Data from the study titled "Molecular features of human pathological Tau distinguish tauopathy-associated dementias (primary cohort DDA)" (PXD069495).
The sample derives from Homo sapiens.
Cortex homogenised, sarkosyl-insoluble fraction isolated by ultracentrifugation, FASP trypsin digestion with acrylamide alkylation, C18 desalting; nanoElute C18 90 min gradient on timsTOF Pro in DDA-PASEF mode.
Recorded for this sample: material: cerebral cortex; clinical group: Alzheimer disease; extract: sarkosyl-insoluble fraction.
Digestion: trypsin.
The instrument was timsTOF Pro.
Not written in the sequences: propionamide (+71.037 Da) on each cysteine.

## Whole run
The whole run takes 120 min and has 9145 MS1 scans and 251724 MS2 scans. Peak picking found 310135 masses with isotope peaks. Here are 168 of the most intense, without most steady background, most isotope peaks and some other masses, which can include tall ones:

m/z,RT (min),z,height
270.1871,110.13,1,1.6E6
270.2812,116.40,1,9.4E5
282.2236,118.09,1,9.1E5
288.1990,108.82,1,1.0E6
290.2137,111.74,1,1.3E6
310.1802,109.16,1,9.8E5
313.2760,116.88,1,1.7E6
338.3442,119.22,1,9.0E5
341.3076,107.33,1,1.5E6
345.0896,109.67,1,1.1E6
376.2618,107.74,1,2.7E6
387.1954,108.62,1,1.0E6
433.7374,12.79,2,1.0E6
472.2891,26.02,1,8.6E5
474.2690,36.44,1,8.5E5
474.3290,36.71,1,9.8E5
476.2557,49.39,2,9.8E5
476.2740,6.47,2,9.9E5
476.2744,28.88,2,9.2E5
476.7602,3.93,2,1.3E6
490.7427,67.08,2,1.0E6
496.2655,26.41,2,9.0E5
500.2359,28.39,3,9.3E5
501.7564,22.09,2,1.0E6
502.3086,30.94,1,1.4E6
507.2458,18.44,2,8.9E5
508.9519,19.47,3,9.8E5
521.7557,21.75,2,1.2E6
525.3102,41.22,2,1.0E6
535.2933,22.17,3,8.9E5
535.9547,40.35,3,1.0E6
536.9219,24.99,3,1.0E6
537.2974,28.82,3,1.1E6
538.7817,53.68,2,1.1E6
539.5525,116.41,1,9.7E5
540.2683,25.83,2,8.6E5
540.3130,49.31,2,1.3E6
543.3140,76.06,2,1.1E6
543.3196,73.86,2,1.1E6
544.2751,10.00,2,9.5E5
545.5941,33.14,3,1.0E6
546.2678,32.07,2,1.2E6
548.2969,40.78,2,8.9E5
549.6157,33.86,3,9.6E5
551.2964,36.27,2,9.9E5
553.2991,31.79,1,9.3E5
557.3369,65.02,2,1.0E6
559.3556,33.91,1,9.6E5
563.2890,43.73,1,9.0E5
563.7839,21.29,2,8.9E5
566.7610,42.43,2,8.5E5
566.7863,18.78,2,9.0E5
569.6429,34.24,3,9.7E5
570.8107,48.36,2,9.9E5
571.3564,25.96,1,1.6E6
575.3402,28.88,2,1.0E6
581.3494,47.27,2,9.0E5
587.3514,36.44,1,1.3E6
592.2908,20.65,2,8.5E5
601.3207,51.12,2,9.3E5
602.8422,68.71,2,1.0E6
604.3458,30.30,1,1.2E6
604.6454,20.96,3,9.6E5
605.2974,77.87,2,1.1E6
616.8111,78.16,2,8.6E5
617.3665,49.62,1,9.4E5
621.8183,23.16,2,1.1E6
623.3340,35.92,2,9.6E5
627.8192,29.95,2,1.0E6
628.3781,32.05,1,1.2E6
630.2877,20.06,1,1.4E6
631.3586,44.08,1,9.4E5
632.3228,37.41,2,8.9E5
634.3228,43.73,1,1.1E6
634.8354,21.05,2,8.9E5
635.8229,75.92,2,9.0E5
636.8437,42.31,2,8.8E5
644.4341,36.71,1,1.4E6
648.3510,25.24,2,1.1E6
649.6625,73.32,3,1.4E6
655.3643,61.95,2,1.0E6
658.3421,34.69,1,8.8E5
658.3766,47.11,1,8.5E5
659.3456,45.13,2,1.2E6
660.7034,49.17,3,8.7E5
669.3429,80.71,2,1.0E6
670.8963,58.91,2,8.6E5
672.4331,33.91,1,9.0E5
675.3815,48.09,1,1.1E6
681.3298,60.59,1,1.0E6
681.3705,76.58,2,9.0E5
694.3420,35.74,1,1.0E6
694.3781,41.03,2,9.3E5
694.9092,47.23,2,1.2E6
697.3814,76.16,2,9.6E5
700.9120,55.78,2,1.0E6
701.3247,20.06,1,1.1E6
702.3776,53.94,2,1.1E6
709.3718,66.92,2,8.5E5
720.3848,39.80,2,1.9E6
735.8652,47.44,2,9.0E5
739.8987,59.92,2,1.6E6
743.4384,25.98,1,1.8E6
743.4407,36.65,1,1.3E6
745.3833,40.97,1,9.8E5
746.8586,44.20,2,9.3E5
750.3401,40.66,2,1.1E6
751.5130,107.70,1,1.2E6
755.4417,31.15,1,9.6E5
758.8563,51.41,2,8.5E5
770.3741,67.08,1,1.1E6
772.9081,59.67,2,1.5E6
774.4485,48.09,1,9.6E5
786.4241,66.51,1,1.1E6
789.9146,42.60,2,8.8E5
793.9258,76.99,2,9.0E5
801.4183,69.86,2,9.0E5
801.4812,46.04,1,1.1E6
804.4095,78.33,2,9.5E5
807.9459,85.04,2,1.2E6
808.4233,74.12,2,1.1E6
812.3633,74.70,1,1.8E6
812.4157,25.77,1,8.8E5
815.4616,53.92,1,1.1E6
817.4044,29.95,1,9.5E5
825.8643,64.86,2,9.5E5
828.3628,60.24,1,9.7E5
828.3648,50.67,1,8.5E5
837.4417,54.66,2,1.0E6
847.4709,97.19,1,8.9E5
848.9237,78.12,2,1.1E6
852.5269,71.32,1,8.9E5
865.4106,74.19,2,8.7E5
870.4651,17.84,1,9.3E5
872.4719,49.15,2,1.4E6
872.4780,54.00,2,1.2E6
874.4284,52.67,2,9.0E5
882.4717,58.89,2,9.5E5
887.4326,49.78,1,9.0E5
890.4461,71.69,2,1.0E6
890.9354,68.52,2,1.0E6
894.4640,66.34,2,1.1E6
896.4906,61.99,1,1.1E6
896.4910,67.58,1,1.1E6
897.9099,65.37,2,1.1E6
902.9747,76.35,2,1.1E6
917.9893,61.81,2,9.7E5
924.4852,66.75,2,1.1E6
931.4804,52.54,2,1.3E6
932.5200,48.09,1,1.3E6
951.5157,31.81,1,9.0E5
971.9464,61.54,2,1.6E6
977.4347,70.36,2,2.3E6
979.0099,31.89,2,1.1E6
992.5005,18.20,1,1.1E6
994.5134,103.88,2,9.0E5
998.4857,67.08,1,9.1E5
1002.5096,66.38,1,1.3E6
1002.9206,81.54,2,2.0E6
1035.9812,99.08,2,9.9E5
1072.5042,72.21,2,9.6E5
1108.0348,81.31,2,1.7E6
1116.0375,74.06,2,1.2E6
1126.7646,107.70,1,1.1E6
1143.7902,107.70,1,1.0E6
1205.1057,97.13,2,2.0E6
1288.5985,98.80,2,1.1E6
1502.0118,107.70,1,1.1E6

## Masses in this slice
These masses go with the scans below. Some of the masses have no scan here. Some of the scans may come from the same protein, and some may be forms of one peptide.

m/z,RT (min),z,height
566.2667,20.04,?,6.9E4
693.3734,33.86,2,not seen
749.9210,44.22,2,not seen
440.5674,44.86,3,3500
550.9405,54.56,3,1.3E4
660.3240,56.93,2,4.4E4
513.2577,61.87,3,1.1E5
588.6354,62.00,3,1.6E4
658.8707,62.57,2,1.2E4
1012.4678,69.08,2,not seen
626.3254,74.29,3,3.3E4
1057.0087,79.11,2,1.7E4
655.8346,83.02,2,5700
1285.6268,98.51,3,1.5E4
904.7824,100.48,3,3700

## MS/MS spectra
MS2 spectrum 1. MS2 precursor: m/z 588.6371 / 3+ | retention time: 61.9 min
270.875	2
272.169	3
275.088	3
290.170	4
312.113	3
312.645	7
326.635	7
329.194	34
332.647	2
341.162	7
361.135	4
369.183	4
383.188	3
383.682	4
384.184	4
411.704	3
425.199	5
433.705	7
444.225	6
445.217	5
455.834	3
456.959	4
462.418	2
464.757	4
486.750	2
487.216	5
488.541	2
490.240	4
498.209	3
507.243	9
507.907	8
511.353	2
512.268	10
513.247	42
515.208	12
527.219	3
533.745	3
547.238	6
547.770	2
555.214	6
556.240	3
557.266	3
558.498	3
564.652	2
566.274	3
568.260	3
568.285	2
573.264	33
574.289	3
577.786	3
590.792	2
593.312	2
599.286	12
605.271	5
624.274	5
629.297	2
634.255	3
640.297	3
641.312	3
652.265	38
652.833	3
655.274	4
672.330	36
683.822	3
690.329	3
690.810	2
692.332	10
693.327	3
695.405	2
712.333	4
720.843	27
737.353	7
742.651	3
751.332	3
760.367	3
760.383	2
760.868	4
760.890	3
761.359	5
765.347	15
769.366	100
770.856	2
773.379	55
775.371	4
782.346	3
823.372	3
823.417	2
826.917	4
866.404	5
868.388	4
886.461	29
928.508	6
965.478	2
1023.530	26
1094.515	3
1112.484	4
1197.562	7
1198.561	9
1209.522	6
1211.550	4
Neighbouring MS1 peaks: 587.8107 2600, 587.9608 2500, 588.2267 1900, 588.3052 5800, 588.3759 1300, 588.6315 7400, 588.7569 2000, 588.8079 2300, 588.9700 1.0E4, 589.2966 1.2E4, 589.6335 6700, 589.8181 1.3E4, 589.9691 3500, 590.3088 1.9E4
Peptide: LLPGWCHLTVEDGPR (prob. 99%)
From: Neurochondrin (NCDN, Q9UBB6)
Ion assignments: 272.169 -> y2 | 329.194 -> y3 | 444.225 -> y4 | 573.264 -> y5 | 672.330 -> y6 | 773.379 -> y7 | 886.461 -> y8 | 1023.530 -> y9 | 512.268 -> y9^2+ | 1197.562 -> y10 | 599.286 -> y10^2+ | 692.332 -> y11^2+ | 720.843 -> y12^2+ | 769.366 -> y13^2+ | 513.247 -> y13^3+ | 556.240 -> y5-NH3 | 683.822 -> y11-NH3^2+ | 712.333 -> y12-NH3^2+ | 760.367 -> y13-H2O^2+ | 312.113 -> internal-CH | 341.162 -> internal-PGW | 361.135 -> internal-WC | 425.199 -> internal-CHL | 515.208 -> internal-PGWC | 555.214 -> internal-GWCH | 652.265 -> internal-PGWCH | 765.347 -> internal-PGWCHL | 760.868 -> y13-H2O^2+ isotope | 1198.561 -> y10 isotope

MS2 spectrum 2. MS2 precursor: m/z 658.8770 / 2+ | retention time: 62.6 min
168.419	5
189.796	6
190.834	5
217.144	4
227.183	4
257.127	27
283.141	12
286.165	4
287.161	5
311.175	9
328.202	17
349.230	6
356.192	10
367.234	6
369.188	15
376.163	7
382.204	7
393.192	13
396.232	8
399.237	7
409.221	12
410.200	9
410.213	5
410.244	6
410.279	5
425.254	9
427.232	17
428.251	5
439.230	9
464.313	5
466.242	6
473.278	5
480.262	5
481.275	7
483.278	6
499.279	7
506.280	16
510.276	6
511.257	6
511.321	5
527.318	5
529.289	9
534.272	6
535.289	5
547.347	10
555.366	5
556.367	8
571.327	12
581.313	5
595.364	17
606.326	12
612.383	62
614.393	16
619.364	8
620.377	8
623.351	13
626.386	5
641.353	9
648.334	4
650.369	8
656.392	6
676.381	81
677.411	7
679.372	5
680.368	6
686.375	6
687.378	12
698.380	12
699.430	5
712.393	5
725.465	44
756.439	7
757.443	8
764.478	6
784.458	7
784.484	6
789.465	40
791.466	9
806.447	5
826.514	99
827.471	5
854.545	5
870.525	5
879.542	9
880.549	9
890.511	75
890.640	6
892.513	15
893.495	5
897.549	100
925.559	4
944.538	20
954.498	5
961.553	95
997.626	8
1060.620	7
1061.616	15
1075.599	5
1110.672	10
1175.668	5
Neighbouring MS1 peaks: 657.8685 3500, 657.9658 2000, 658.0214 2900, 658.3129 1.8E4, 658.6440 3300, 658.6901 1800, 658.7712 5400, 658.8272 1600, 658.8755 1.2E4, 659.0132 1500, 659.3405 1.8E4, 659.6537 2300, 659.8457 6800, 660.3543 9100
Peptide: AANVATLGLLM(+15.99)AR (prob. 99%)
From: Neurochondrin (NCDN, Q9UBB6)
Ion assignments: 393.192 -> y3 | 506.280 -> y4 | 619.364 -> y5 | 676.381 -> y6 | 789.465 -> y7 | 890.511 -> y8 | 961.553 -> y9 | 481.275 -> y9^2+ | 1060.620 -> y10 | 623.351 -> y12^2+ | 257.127 -> b3 | 356.192 -> b4 | 427.232 -> b5 | 641.353 -> b7 | 698.380 -> b8 | 376.163 -> y3-NH3 | 612.383 -> y6-CH4SO | 725.465 -> y7-CH4SO | 826.514 -> y8-CH4SO | 897.549 -> y9-CH4SO | 944.538 -> y9-NH3 | 409.221 -> b5-H2O | 410.200 -> b5-NH3 | 510.276 -> b6-H2O | 511.257 -> b6-NH3 | 680.368 -> b8-H2O | 399.237 -> a5 | 650.369 -> precursor-NH3^2+

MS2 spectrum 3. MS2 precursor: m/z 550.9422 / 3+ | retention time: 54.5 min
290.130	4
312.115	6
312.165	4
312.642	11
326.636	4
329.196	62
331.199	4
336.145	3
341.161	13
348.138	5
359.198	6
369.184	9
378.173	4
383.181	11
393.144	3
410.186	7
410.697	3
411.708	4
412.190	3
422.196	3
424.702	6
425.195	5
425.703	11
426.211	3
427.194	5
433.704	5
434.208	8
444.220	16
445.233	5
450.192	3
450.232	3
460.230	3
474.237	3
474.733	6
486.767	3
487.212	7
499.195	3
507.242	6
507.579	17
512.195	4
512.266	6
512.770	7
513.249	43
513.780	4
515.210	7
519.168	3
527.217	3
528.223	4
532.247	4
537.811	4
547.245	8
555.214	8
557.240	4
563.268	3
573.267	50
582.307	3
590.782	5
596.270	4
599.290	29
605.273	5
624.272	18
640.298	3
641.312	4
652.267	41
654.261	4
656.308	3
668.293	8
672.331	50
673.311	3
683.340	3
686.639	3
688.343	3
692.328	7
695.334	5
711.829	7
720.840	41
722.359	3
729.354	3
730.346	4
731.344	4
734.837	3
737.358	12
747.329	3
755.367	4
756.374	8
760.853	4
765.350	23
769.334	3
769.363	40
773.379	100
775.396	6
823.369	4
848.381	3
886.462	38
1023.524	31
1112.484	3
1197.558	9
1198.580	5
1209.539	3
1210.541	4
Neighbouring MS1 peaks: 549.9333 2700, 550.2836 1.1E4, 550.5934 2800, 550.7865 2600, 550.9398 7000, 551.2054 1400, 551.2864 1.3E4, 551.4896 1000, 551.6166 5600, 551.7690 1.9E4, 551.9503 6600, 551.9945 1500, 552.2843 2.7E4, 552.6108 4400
Against scan 1, the neutral mass is about 113.08 Da lighter. The peaks in common include that scan's y9, y9^2+, y10, y10^2+, y11^2+, y12^2+, y13^2+ and y13^3+.
Peptide: LPGWCHLTVEDGPR (prob. 99%)
From: Neurochondrin (NCDN, Q9UBB6)
Ion assignments: 329.196 -> y3 | 444.220 -> y4 | 573.267 -> y5 | 672.331 -> y6 | 773.379 -> y7 | 886.462 -> y8 | 1023.524 -> y9 | 512.266 -> y9^2+ | 1197.558 -> y10 | 599.290 -> y10^2+ | 692.328 -> y11^2+ | 720.840 -> y12^2+ | 769.363 -> y13^2+ | 513.249 -> y13^3+ | 765.350 -> b6 | 383.181 -> b6^2+ | 312.165 -> y3-NH3 | 426.211 -> y4-H2O | 427.194 -> y4-NH3 | 755.367 -> y7-H2O | 590.782 -> y10-NH3^2+ | 711.829 -> y12-H2O^2+ | 760.853 -> y13-NH3^2+ | 737.358 -> a6 | 312.115 -> internal-CH | 341.161 -> internal-PGW | 425.195 -> internal-CHL | 515.210 -> internal-PGWC | 555.214 -> internal-GWCH | 652.267 -> internal-PGWCH | 512.770 -> y9^2+ isotope

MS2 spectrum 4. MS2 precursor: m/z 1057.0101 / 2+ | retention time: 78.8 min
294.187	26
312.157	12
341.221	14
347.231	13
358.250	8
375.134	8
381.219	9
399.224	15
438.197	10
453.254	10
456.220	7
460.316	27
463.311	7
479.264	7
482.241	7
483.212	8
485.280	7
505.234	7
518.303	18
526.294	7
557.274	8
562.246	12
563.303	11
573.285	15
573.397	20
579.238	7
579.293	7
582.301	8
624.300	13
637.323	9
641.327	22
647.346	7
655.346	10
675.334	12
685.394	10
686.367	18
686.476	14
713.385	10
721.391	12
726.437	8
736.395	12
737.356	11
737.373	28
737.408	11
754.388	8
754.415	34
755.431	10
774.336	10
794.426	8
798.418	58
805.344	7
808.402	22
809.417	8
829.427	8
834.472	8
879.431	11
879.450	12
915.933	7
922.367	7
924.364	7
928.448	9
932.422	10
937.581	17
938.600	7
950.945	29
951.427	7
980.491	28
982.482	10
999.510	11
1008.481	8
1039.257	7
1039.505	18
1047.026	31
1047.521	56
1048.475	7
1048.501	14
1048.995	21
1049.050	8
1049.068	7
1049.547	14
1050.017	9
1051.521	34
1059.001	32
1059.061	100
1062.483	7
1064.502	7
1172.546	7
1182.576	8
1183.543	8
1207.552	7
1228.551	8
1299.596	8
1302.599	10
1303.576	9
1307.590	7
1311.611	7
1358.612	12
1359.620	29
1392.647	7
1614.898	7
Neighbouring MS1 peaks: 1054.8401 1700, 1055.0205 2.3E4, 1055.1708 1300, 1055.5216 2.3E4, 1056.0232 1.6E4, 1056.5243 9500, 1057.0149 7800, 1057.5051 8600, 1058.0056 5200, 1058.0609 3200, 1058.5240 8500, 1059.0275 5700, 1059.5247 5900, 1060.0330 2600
Peptide: VLQQGDIGECAEPYMIFK with an M+1 precursor (prob. 85%)
From: Dedicator of cytokinesis protein 7 (DOCK7, Q96N67)
Ion assignments: 294.187 -> y2 | 798.418 -> y6 | 1172.546 -> y9 | 1358.612 -> y11 | 341.221 -> b3 | 526.294 -> b5 | 641.327 -> b6 | 754.415 -> b7 | 980.491 -> y8-H2O | 624.300 -> b6-NH3 | 736.395 -> b7-H2O | 737.373 -> b7-NH3 | 1047.521 -> precursor-H2O^2+ | 375.134 -> internal-ECA | 1359.620 -> y11 isotope

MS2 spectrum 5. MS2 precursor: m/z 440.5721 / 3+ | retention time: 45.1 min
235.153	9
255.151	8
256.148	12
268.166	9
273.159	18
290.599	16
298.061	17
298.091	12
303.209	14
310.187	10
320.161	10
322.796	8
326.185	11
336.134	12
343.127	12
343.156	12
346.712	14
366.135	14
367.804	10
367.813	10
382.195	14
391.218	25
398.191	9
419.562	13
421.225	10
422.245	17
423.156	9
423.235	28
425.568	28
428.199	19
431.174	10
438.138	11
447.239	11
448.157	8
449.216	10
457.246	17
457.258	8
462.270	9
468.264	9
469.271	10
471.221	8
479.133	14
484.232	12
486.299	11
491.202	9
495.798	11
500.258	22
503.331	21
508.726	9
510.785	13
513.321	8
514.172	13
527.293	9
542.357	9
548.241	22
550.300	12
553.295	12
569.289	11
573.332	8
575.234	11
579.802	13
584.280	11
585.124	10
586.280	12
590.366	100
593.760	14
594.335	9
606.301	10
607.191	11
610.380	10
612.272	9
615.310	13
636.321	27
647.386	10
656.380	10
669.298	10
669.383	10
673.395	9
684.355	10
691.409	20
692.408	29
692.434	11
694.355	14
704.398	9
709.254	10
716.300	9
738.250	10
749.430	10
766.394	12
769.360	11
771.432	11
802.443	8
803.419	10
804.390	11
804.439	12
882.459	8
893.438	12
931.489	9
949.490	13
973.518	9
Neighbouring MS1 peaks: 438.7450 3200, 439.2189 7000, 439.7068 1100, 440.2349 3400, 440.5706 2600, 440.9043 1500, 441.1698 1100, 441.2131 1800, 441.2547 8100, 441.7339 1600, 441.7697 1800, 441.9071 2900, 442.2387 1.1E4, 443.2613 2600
Peptide: WLAEETSSLRK (prob. 99%)
From: Neurochondrin (NCDN, Q9UBB6)
Ion assignments: 303.209 -> y2 | 503.331 -> y4 | 590.366 -> y5 | 691.409 -> y6 | 949.490 -> y8 | 500.258 -> b4 | 486.299 -> y4-NH3 | 573.332 -> y5-NH3 | 673.395 -> y6-H2O | 802.443 -> y7-H2O | 803.419 -> y7-NH3 | 931.489 -> y8-H2O

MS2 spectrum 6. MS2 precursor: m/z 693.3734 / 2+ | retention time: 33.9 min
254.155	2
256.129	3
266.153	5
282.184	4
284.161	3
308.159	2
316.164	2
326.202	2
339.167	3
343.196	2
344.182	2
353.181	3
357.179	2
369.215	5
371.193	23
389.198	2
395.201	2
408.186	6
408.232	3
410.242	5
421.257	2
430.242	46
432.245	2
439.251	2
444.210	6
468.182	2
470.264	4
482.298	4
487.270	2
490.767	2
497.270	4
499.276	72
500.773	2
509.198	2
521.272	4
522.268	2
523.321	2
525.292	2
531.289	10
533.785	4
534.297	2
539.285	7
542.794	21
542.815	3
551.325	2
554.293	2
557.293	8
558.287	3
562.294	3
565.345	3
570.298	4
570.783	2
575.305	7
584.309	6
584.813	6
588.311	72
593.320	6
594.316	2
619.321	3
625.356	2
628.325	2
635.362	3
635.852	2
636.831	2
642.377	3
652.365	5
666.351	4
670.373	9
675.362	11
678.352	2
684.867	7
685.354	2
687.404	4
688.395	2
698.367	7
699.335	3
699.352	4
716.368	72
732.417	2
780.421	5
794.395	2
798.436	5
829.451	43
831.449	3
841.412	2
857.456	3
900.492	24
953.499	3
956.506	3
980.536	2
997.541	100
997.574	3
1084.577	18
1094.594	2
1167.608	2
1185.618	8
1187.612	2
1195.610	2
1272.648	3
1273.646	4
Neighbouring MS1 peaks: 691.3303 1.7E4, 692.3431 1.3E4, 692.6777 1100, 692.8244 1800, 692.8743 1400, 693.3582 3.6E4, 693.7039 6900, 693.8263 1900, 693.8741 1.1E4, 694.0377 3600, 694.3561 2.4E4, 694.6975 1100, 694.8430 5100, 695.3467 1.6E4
Peptide: LSTSPALQGTPASR (prob. 99%)
From: Neurochondrin (NCDN, Q9UBB6)
Ion assignments: 430.242 -> y4 | 531.289 -> y5 | 588.311 -> y6 | 716.368 -> y7 | 829.451 -> y8 | 900.492 -> y9 | 997.541 -> y10 | 499.276 -> y10^2+ | 1084.577 -> y11 | 542.794 -> y11^2+ | 1185.618 -> y12 | 593.320 -> y12^2+ | 1272.648 -> y13 | 636.831 -> y13^2+ | 389.198 -> b4 | 557.293 -> b6 | 670.373 -> b7 | 798.436 -> b8 | 956.506 -> b10 | 316.164 -> y3-NH3 | 570.298 -> y6-H2O | 698.367 -> y7-H2O | 699.335 -> y7-NH3 | 490.767 -> y10-NH3^2+ | 533.785 -> y11-H2O^2+ | 1167.608 -> y12-H2O | 584.309 -> y12-H2O^2+ | 628.325 -> y13-NH3^2+ | 284.161 -> b3-H2O | 371.193 -> b4-H2O | 539.285 -> b6-H2O | 652.365 -> b7-H2O | 780.421 -> b8-H2O | 684.867 -> precursor-NH3^2+ | 256.129 -> internal-SPA | 282.184 -> internal-PAL | 357.179 -> internal-TSPA | 369.215 -> internal-SPAL | 410.242 -> internal-PALQ | 584.813 -> y12-H2O^2+ isotope | 1273.646 -> y13 isotope

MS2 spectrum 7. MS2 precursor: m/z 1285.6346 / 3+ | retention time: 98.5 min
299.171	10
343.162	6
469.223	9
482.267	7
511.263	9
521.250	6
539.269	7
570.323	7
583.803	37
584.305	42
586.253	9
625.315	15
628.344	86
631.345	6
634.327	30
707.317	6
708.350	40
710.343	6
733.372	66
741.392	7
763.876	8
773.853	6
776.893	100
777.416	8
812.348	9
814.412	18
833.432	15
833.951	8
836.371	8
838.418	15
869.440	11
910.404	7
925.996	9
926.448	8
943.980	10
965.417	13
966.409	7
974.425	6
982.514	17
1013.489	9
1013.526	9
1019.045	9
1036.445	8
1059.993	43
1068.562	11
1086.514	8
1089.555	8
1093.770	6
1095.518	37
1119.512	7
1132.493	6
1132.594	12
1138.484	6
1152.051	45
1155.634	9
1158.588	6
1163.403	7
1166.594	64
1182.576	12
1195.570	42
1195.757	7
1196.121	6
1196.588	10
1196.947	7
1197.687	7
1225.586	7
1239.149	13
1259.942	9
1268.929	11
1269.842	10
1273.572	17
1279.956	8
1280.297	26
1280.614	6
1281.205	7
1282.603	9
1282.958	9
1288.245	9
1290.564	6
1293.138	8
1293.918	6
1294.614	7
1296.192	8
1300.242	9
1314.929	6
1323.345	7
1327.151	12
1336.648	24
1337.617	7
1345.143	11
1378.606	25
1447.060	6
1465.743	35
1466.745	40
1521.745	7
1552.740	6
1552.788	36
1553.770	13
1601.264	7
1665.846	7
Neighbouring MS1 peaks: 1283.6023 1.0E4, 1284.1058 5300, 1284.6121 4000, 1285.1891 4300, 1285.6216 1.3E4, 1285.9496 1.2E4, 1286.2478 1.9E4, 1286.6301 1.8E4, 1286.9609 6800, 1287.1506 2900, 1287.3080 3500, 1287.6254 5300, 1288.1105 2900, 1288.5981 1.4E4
Peptide: TLYEEAEEANDLSQQVANLAISPTTPGPTWPGDALR (prob. 90%)
From: Neurochondrin (NCDN, Q9UBB6)
Ion assignments: 628.344 -> y6 | 814.412 -> y7 | 1166.594 -> y11 | 583.803 -> y11^2+ | 634.327 -> y12^2+ | 1465.743 -> y14 | 733.372 -> y14^2+ | 1552.788 -> y15 | 776.893 -> y15^2+ | 1665.846 -> y16 | 833.432 -> y16^2+ | 982.514 -> y19^2+ | 1239.149 -> y24^2+ | 707.317 -> b6 | 836.371 -> b7 | 965.417 -> b8 | 1036.445 -> b9 | 1378.606 -> b12 | 625.315 -> y12-H2O^2+ | 1132.493 -> b10-H2O | 1279.956 -> precursor-NH3^3+ | 299.171 -> internal-QVA | 343.162 -> internal-NDL | 584.305 -> y11^2+ isotope | 1280.297 -> precursor-NH3^3+ isotope | 1466.745 -> y14 isotope

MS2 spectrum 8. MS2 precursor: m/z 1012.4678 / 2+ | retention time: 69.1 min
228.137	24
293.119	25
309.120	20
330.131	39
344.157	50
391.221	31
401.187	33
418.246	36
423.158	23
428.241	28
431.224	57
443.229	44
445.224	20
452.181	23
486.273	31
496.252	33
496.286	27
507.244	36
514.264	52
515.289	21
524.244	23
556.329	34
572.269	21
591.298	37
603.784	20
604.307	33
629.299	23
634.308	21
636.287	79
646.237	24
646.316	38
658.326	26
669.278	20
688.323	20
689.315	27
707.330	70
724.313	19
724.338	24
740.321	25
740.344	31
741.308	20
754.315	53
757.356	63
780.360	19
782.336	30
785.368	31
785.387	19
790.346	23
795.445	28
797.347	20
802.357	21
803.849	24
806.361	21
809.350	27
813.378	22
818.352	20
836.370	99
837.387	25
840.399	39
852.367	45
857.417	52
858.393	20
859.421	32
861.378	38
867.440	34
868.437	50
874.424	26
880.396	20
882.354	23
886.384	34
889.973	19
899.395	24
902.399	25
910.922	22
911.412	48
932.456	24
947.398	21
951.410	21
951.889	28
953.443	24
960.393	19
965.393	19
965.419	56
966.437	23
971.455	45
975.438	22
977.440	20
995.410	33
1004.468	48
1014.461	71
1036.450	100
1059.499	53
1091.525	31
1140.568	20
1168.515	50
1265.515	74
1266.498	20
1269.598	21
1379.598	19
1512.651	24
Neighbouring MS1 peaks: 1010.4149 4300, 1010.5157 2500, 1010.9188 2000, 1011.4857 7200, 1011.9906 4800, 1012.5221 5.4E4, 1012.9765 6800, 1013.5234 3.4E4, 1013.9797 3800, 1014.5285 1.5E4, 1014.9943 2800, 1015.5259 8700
Against scan 7, the neutral mass is about 1830.96 Da lighter. The peaks in common include that scan's b6, b7, b8 and b9.
Peptide: TLYEEAEEANDLSQQVAN (prob. 99%)
From: Neurochondrin (NCDN, Q9UBB6)
Ion assignments: 431.224 -> y4 | 646.316 -> y6 | 874.424 -> y8 | 1059.499 -> y10 | 507.244 -> b4 | 636.287 -> b5 | 707.330 -> b6 | 836.370 -> b7 | 965.419 -> b8 | 1036.450 -> b9 | 1265.515 -> b11 | 971.455 -> y9-NH3 | 689.315 -> b6-H2O | 818.352 -> b7-H2O | 947.398 -> b8-H2O | 330.131 -> internal-EEA | 344.157 -> internal-SQQ

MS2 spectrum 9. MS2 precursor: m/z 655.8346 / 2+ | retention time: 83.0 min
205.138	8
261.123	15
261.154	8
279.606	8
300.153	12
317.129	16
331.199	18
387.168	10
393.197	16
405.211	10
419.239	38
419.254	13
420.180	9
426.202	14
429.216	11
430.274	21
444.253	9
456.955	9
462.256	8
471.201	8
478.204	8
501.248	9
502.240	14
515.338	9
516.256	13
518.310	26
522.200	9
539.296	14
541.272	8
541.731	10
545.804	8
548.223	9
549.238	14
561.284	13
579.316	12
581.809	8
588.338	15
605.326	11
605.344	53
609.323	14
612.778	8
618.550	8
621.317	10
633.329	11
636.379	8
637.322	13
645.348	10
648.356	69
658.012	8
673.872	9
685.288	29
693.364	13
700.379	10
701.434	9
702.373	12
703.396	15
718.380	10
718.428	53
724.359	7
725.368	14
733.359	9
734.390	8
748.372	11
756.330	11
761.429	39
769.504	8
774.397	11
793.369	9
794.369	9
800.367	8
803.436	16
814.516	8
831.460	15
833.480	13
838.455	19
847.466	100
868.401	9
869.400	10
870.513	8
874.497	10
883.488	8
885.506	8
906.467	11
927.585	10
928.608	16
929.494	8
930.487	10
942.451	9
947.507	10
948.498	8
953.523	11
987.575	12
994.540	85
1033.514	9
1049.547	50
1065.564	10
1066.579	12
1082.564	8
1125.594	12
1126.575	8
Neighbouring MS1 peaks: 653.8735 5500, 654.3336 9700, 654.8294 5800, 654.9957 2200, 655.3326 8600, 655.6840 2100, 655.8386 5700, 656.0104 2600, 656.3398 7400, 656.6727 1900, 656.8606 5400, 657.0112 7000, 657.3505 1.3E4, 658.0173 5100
Peptide: ANMFELSVPFR (prob. 99%)
From: Dedicator of cytokinesis protein 7 (DOCK7, Q96N67)
Ion assignments: 419.239 -> y3 | 518.310 -> y4 | 605.344 -> y5 | 718.428 -> y6 | 847.466 -> y7 | 994.540 -> y8 | 1125.594 -> y9 | 317.129 -> b3 | 522.200 -> internal-NMFE

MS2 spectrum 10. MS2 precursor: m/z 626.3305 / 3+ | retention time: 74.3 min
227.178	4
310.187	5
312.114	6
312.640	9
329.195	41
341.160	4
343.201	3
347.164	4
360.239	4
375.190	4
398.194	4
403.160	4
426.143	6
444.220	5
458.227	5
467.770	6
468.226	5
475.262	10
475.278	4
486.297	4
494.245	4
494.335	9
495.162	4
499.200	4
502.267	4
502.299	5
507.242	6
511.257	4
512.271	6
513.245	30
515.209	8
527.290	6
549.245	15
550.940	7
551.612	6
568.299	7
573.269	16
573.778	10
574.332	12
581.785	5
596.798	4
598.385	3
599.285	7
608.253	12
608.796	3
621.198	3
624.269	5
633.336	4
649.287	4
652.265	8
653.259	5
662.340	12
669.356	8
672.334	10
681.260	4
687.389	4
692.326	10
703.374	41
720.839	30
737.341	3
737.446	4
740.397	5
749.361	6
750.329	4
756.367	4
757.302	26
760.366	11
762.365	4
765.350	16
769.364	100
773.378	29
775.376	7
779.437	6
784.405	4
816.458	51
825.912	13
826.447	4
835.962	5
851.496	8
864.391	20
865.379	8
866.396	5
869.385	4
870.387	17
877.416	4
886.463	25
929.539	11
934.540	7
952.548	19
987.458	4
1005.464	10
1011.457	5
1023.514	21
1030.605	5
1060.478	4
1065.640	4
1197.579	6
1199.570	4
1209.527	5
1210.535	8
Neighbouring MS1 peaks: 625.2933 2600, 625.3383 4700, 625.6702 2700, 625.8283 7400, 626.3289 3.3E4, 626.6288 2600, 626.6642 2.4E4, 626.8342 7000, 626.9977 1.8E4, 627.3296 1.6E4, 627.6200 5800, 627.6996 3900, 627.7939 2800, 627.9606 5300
Against scan 1, the neutral mass is about 113.08 Da heavier. Shared peaks include that scan's y9, y9^2+, y10, y10^2+, y11^2+, y12^2+, y13^2+ and y13^3+.
Peptide: LLLPGWCHLTVEDGPR (prob. 99%)
From: Neurochondrin (NCDN, Q9UBB6)
Ion assignments: 329.195 -> y3 | 444.220 -> y4 | 573.269 -> y5 | 672.334 -> y6 | 773.378 -> y7 | 886.463 -> y8 | 1023.514 -> y9 | 512.271 -> y9^2+ | 1197.579 -> y10 | 599.285 -> y10^2+ | 692.326 -> y11^2+ | 720.839 -> y12^2+ | 769.364 -> y13^2+ | 513.245 -> y13^3+ | 825.912 -> y14^2+ | 550.940 -> y14^3+ | 227.178 -> b2 | 494.335 -> b5 | 756.367 -> y7-NH3 | 760.366 -> y13-H2O^2+ | 341.160 -> internal-PGW | 515.209 -> internal-PGWC | 652.265 -> internal-PGWCH | 765.350 -> internal-PGWCHL

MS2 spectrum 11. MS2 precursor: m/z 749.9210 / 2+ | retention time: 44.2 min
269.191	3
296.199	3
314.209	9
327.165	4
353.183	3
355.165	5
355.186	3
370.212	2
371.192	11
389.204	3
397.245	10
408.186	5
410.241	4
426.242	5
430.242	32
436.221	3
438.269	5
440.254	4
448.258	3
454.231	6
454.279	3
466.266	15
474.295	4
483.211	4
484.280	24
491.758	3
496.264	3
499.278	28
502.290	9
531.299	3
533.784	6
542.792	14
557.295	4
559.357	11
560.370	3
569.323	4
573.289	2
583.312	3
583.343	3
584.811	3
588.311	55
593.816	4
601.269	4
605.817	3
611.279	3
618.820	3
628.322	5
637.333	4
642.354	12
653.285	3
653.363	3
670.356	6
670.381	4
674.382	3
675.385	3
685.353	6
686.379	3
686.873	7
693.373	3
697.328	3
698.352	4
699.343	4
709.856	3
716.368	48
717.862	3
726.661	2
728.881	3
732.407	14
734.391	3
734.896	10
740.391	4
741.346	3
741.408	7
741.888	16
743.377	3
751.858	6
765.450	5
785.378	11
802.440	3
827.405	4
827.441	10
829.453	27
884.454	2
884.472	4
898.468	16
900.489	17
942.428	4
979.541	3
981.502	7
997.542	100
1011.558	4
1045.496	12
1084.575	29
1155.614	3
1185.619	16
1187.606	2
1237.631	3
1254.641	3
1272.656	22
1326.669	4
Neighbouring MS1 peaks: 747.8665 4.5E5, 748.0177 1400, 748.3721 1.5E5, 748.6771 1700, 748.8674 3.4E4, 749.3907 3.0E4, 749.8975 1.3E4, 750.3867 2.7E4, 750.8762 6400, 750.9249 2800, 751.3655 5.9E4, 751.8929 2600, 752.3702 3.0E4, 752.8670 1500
Relative to scan 6, the neutral mass is about 113.10 Da heavier. Recurring here: that scan's y8, y9, y10, y10^2+, y11, y11^2+, y12 and y13. Shifted by that mass, divided by the ion's charge: that scan's b4 to 502.290 (b5 here), b6 to 670.381 (b7 here), y13^2+ to 693.373 (y14^2+ here).
Peptide: LLSTSPALQGTPASR (prob. 99%)
From: Neurochondrin (NCDN, Q9UBB6)
Ion assignments: 430.242 -> y4 | 588.311 -> y6 | 716.368 -> y7 | 829.453 -> y8 | 900.489 -> y9 | 997.542 -> y10 | 499.278 -> y10^2+ | 1084.575 -> y11 | 542.792 -> y11^2+ | 1185.619 -> y12 | 1272.656 -> y13 | 693.373 -> y14^2+ | 314.209 -> b3 | 502.290 -> b5 | 670.381 -> b7 | 698.352 -> y7-H2O | 699.343 -> y7-NH3 | 979.541 -> y10-H2O | 533.784 -> y11-H2O^2+ | 1254.641 -> y13-H2O | 628.322 -> y13-NH3^2+ | 296.199 -> b3-H2O | 397.245 -> b4-H2O | 484.280 -> b5-H2O | 765.450 -> b8-H2O | 474.295 -> a5 | 741.408 -> precursor-NH3^2+ | 327.165 -> internal-GTPA | 370.212 -> internal-ALQG | 389.204 -> internal-LSTS | 410.241 -> internal-PALQ

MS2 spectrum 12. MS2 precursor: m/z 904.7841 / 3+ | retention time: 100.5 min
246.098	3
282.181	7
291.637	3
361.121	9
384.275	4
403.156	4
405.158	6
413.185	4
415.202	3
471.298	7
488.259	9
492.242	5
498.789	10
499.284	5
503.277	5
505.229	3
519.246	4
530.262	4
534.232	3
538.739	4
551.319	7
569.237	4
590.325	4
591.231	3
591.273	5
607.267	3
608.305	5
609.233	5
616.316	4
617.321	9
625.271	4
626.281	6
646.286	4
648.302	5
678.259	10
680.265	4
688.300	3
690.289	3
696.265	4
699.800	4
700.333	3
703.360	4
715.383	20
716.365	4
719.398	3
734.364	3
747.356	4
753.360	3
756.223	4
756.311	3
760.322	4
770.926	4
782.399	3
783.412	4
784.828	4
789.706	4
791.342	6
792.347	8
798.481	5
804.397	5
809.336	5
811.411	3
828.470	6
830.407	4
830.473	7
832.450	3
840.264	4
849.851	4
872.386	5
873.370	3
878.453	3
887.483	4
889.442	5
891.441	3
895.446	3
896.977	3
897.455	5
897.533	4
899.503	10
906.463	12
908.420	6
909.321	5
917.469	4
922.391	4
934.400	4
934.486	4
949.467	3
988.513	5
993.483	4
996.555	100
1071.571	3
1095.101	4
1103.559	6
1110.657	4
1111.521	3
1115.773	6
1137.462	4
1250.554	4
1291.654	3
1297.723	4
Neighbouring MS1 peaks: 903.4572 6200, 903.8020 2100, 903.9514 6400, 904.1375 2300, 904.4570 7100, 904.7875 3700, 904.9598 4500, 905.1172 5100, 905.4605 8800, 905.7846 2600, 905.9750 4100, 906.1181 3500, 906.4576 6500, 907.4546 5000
Peptide: DACFTSLMNTLM(+15.99)TSLPALVQQQGR (prob. 90%)
From: Neurochondrin (NCDN, Q9UBB6)
Ion assignments: 488.259 -> y4 | 616.316 -> y5 | 715.383 -> y6 | 828.470 -> y7 | 899.503 -> y8 | 996.555 -> y9 | 498.789 -> y9^2+ | 1297.723 -> y12 | 361.121 -> b3 | 609.233 -> b5 | 696.265 -> b6 | 590.325 -> y11-NH3^2+ | 878.453 -> y16-NH3^2+ | 591.231 -> b5-H2O | 678.259 -> b6-H2O | 791.342 -> b7-H2O | 922.391 -> b8-H2O | 1137.462 -> b10-H2O | 1250.554 -> b11-H2O | 282.181 -> internal-LPA

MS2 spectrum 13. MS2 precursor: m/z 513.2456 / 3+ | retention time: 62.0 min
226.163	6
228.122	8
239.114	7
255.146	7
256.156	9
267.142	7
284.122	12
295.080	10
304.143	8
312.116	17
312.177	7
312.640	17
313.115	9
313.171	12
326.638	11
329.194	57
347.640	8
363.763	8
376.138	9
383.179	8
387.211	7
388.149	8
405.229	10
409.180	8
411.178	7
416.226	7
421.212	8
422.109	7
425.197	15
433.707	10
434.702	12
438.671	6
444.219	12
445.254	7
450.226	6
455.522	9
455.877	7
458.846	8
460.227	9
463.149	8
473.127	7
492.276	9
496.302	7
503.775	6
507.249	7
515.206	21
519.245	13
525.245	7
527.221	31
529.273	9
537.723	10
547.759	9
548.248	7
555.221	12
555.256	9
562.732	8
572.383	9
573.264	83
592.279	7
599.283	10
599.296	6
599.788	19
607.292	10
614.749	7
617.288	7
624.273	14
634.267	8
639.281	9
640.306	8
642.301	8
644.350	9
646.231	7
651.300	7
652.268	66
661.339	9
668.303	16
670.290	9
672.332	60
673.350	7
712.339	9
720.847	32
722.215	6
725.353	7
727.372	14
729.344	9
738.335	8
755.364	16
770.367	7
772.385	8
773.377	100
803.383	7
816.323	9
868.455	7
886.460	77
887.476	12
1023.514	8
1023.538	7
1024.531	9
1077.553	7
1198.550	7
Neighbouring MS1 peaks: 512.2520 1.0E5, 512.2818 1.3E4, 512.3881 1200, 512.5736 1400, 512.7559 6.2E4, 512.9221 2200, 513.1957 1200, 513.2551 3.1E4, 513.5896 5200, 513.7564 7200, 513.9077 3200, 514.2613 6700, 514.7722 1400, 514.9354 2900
Relative to scan 3, this peptide measures about 113.09 Da lighter. Recurring here: that scan's y4, y5, y6, y7, y8, y9, y10^2+ and y12^2+. Moved by the same mass, divided by the ion's charge: scan 3's b6 to 652.268 (b5 here), b6^2+ to 326.638 (b5^2+ here).
Peptide: PGWCHLTVEDGPR (prob. 99%)
From: Neurochondrin (NCDN, Q9UBB6)
Ion assignments: 329.194 -> y3 | 444.219 -> y4 | 573.264 -> y5 | 672.332 -> y6 | 773.377 -> y7 | 886.460 -> y8 | 1023.514 -> y9 | 599.283 -> y10^2+ | 720.847 -> y12^2+ | 515.206 -> b4 | 652.268 -> b5 | 326.638 -> b5^2+ | 383.179 -> b6^2+ | 433.707 -> b7^2+ | 547.759 -> b9^2+ | 255.146 -> y2-NH3 | 555.256 -> y5-H2O | 755.364 -> y7-H2O | 868.455 -> y8-H2O | 712.339 -> y12-NH3^2+ | 634.267 -> b5-H2O | 313.171 -> a3 | 624.273 -> a5 | 507.249 -> precursor-H2O^3+ | 312.116 -> internal-CH | 425.197 -> internal-CHL

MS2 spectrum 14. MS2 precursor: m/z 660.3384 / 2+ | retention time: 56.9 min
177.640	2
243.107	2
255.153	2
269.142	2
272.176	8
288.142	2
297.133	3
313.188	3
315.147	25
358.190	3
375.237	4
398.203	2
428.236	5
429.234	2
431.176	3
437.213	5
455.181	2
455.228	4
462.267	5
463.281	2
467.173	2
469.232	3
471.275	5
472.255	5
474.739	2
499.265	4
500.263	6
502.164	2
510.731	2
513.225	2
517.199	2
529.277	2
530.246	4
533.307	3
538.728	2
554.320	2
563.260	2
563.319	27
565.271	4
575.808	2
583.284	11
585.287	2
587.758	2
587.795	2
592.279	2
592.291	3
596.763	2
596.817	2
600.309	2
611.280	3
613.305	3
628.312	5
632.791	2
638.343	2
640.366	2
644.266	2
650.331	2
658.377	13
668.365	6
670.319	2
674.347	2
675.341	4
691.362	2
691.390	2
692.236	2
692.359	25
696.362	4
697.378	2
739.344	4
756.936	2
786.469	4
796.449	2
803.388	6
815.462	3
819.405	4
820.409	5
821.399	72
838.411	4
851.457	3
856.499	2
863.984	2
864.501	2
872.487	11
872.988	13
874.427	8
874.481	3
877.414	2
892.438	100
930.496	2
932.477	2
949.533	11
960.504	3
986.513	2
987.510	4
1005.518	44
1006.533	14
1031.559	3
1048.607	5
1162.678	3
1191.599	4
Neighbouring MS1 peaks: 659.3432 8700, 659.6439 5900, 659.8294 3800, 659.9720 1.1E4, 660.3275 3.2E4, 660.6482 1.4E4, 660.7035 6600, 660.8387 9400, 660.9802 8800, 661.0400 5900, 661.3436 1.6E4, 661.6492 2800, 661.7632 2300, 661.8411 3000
Peptide: GAWLAEETSSLR (prob. 99%)
From: Neurochondrin (NCDN, Q9UBB6)
Ion assignments: 375.237 -> y3 | 462.267 -> y4 | 563.319 -> y5 | 692.359 -> y6 | 821.399 -> y7 | 892.438 -> y8 | 1005.518 -> y9 | 1191.599 -> y10 | 315.147 -> b3 | 428.236 -> b4 | 499.265 -> b5 | 628.312 -> b6 | 674.347 -> y6-H2O | 675.341 -> y6-NH3 | 803.388 -> y7-H2O | 874.427 -> y8-H2O | 987.510 -> y9-H2O | 587.795 -> y10-NH3^2+ | 297.133 -> b3-H2O | 739.344 -> b7-H2O | 471.275 -> a5 | 431.176 -> internal-AEET

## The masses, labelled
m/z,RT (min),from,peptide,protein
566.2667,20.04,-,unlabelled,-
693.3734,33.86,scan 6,LSTSPALQGTPASR,NCDN
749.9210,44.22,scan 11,LLSTSPALQGTPASR,NCDN
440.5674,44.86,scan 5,WLAEETSSLRK,NCDN
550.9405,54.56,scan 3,LPGWCHLTVEDGPR,NCDN
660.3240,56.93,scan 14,GAWLAEETSSLR,NCDN
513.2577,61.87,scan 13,PGWCHLTVEDGPR,NCDN
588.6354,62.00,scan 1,LLPGWCHLTVEDGPR,NCDN
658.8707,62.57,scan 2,AANVATLGLLM(+15.99)AR,NCDN
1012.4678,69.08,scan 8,TLYEEAEEANDLSQQVAN,NCDN
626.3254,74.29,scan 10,LLLPGWCHLTVEDGPR,NCDN
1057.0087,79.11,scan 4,VLQQGDIGECAEPYMIFK with an M+1 precursor,DOCK7
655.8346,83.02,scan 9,ANMFELSVPFR,DOCK7
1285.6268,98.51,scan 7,TLYEEAEEANDLSQQVANLAISPTTPGPTWPGDALR,NCDN
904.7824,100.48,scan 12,DACFTSLMNTLM(+15.99)TSLPALVQQQGR,NCDN

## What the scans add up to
- Scans 1, 2, 3, 5, 6, 7, 8, 10, 11, 12, 13 and 14: 12 peptides of Neurochondrin (NCDN, Q9UBB6). These scans cover residues 400-412, 427-478, 539-562 and 566-593 of its 729 residues.
- Scans 4 and 9: 2 peptides of Dedicator of cytokinesis protein 7 (DOCK7, Q96N67). These scans cover residues 349-366 and 1171-1181 of its 2140 residues.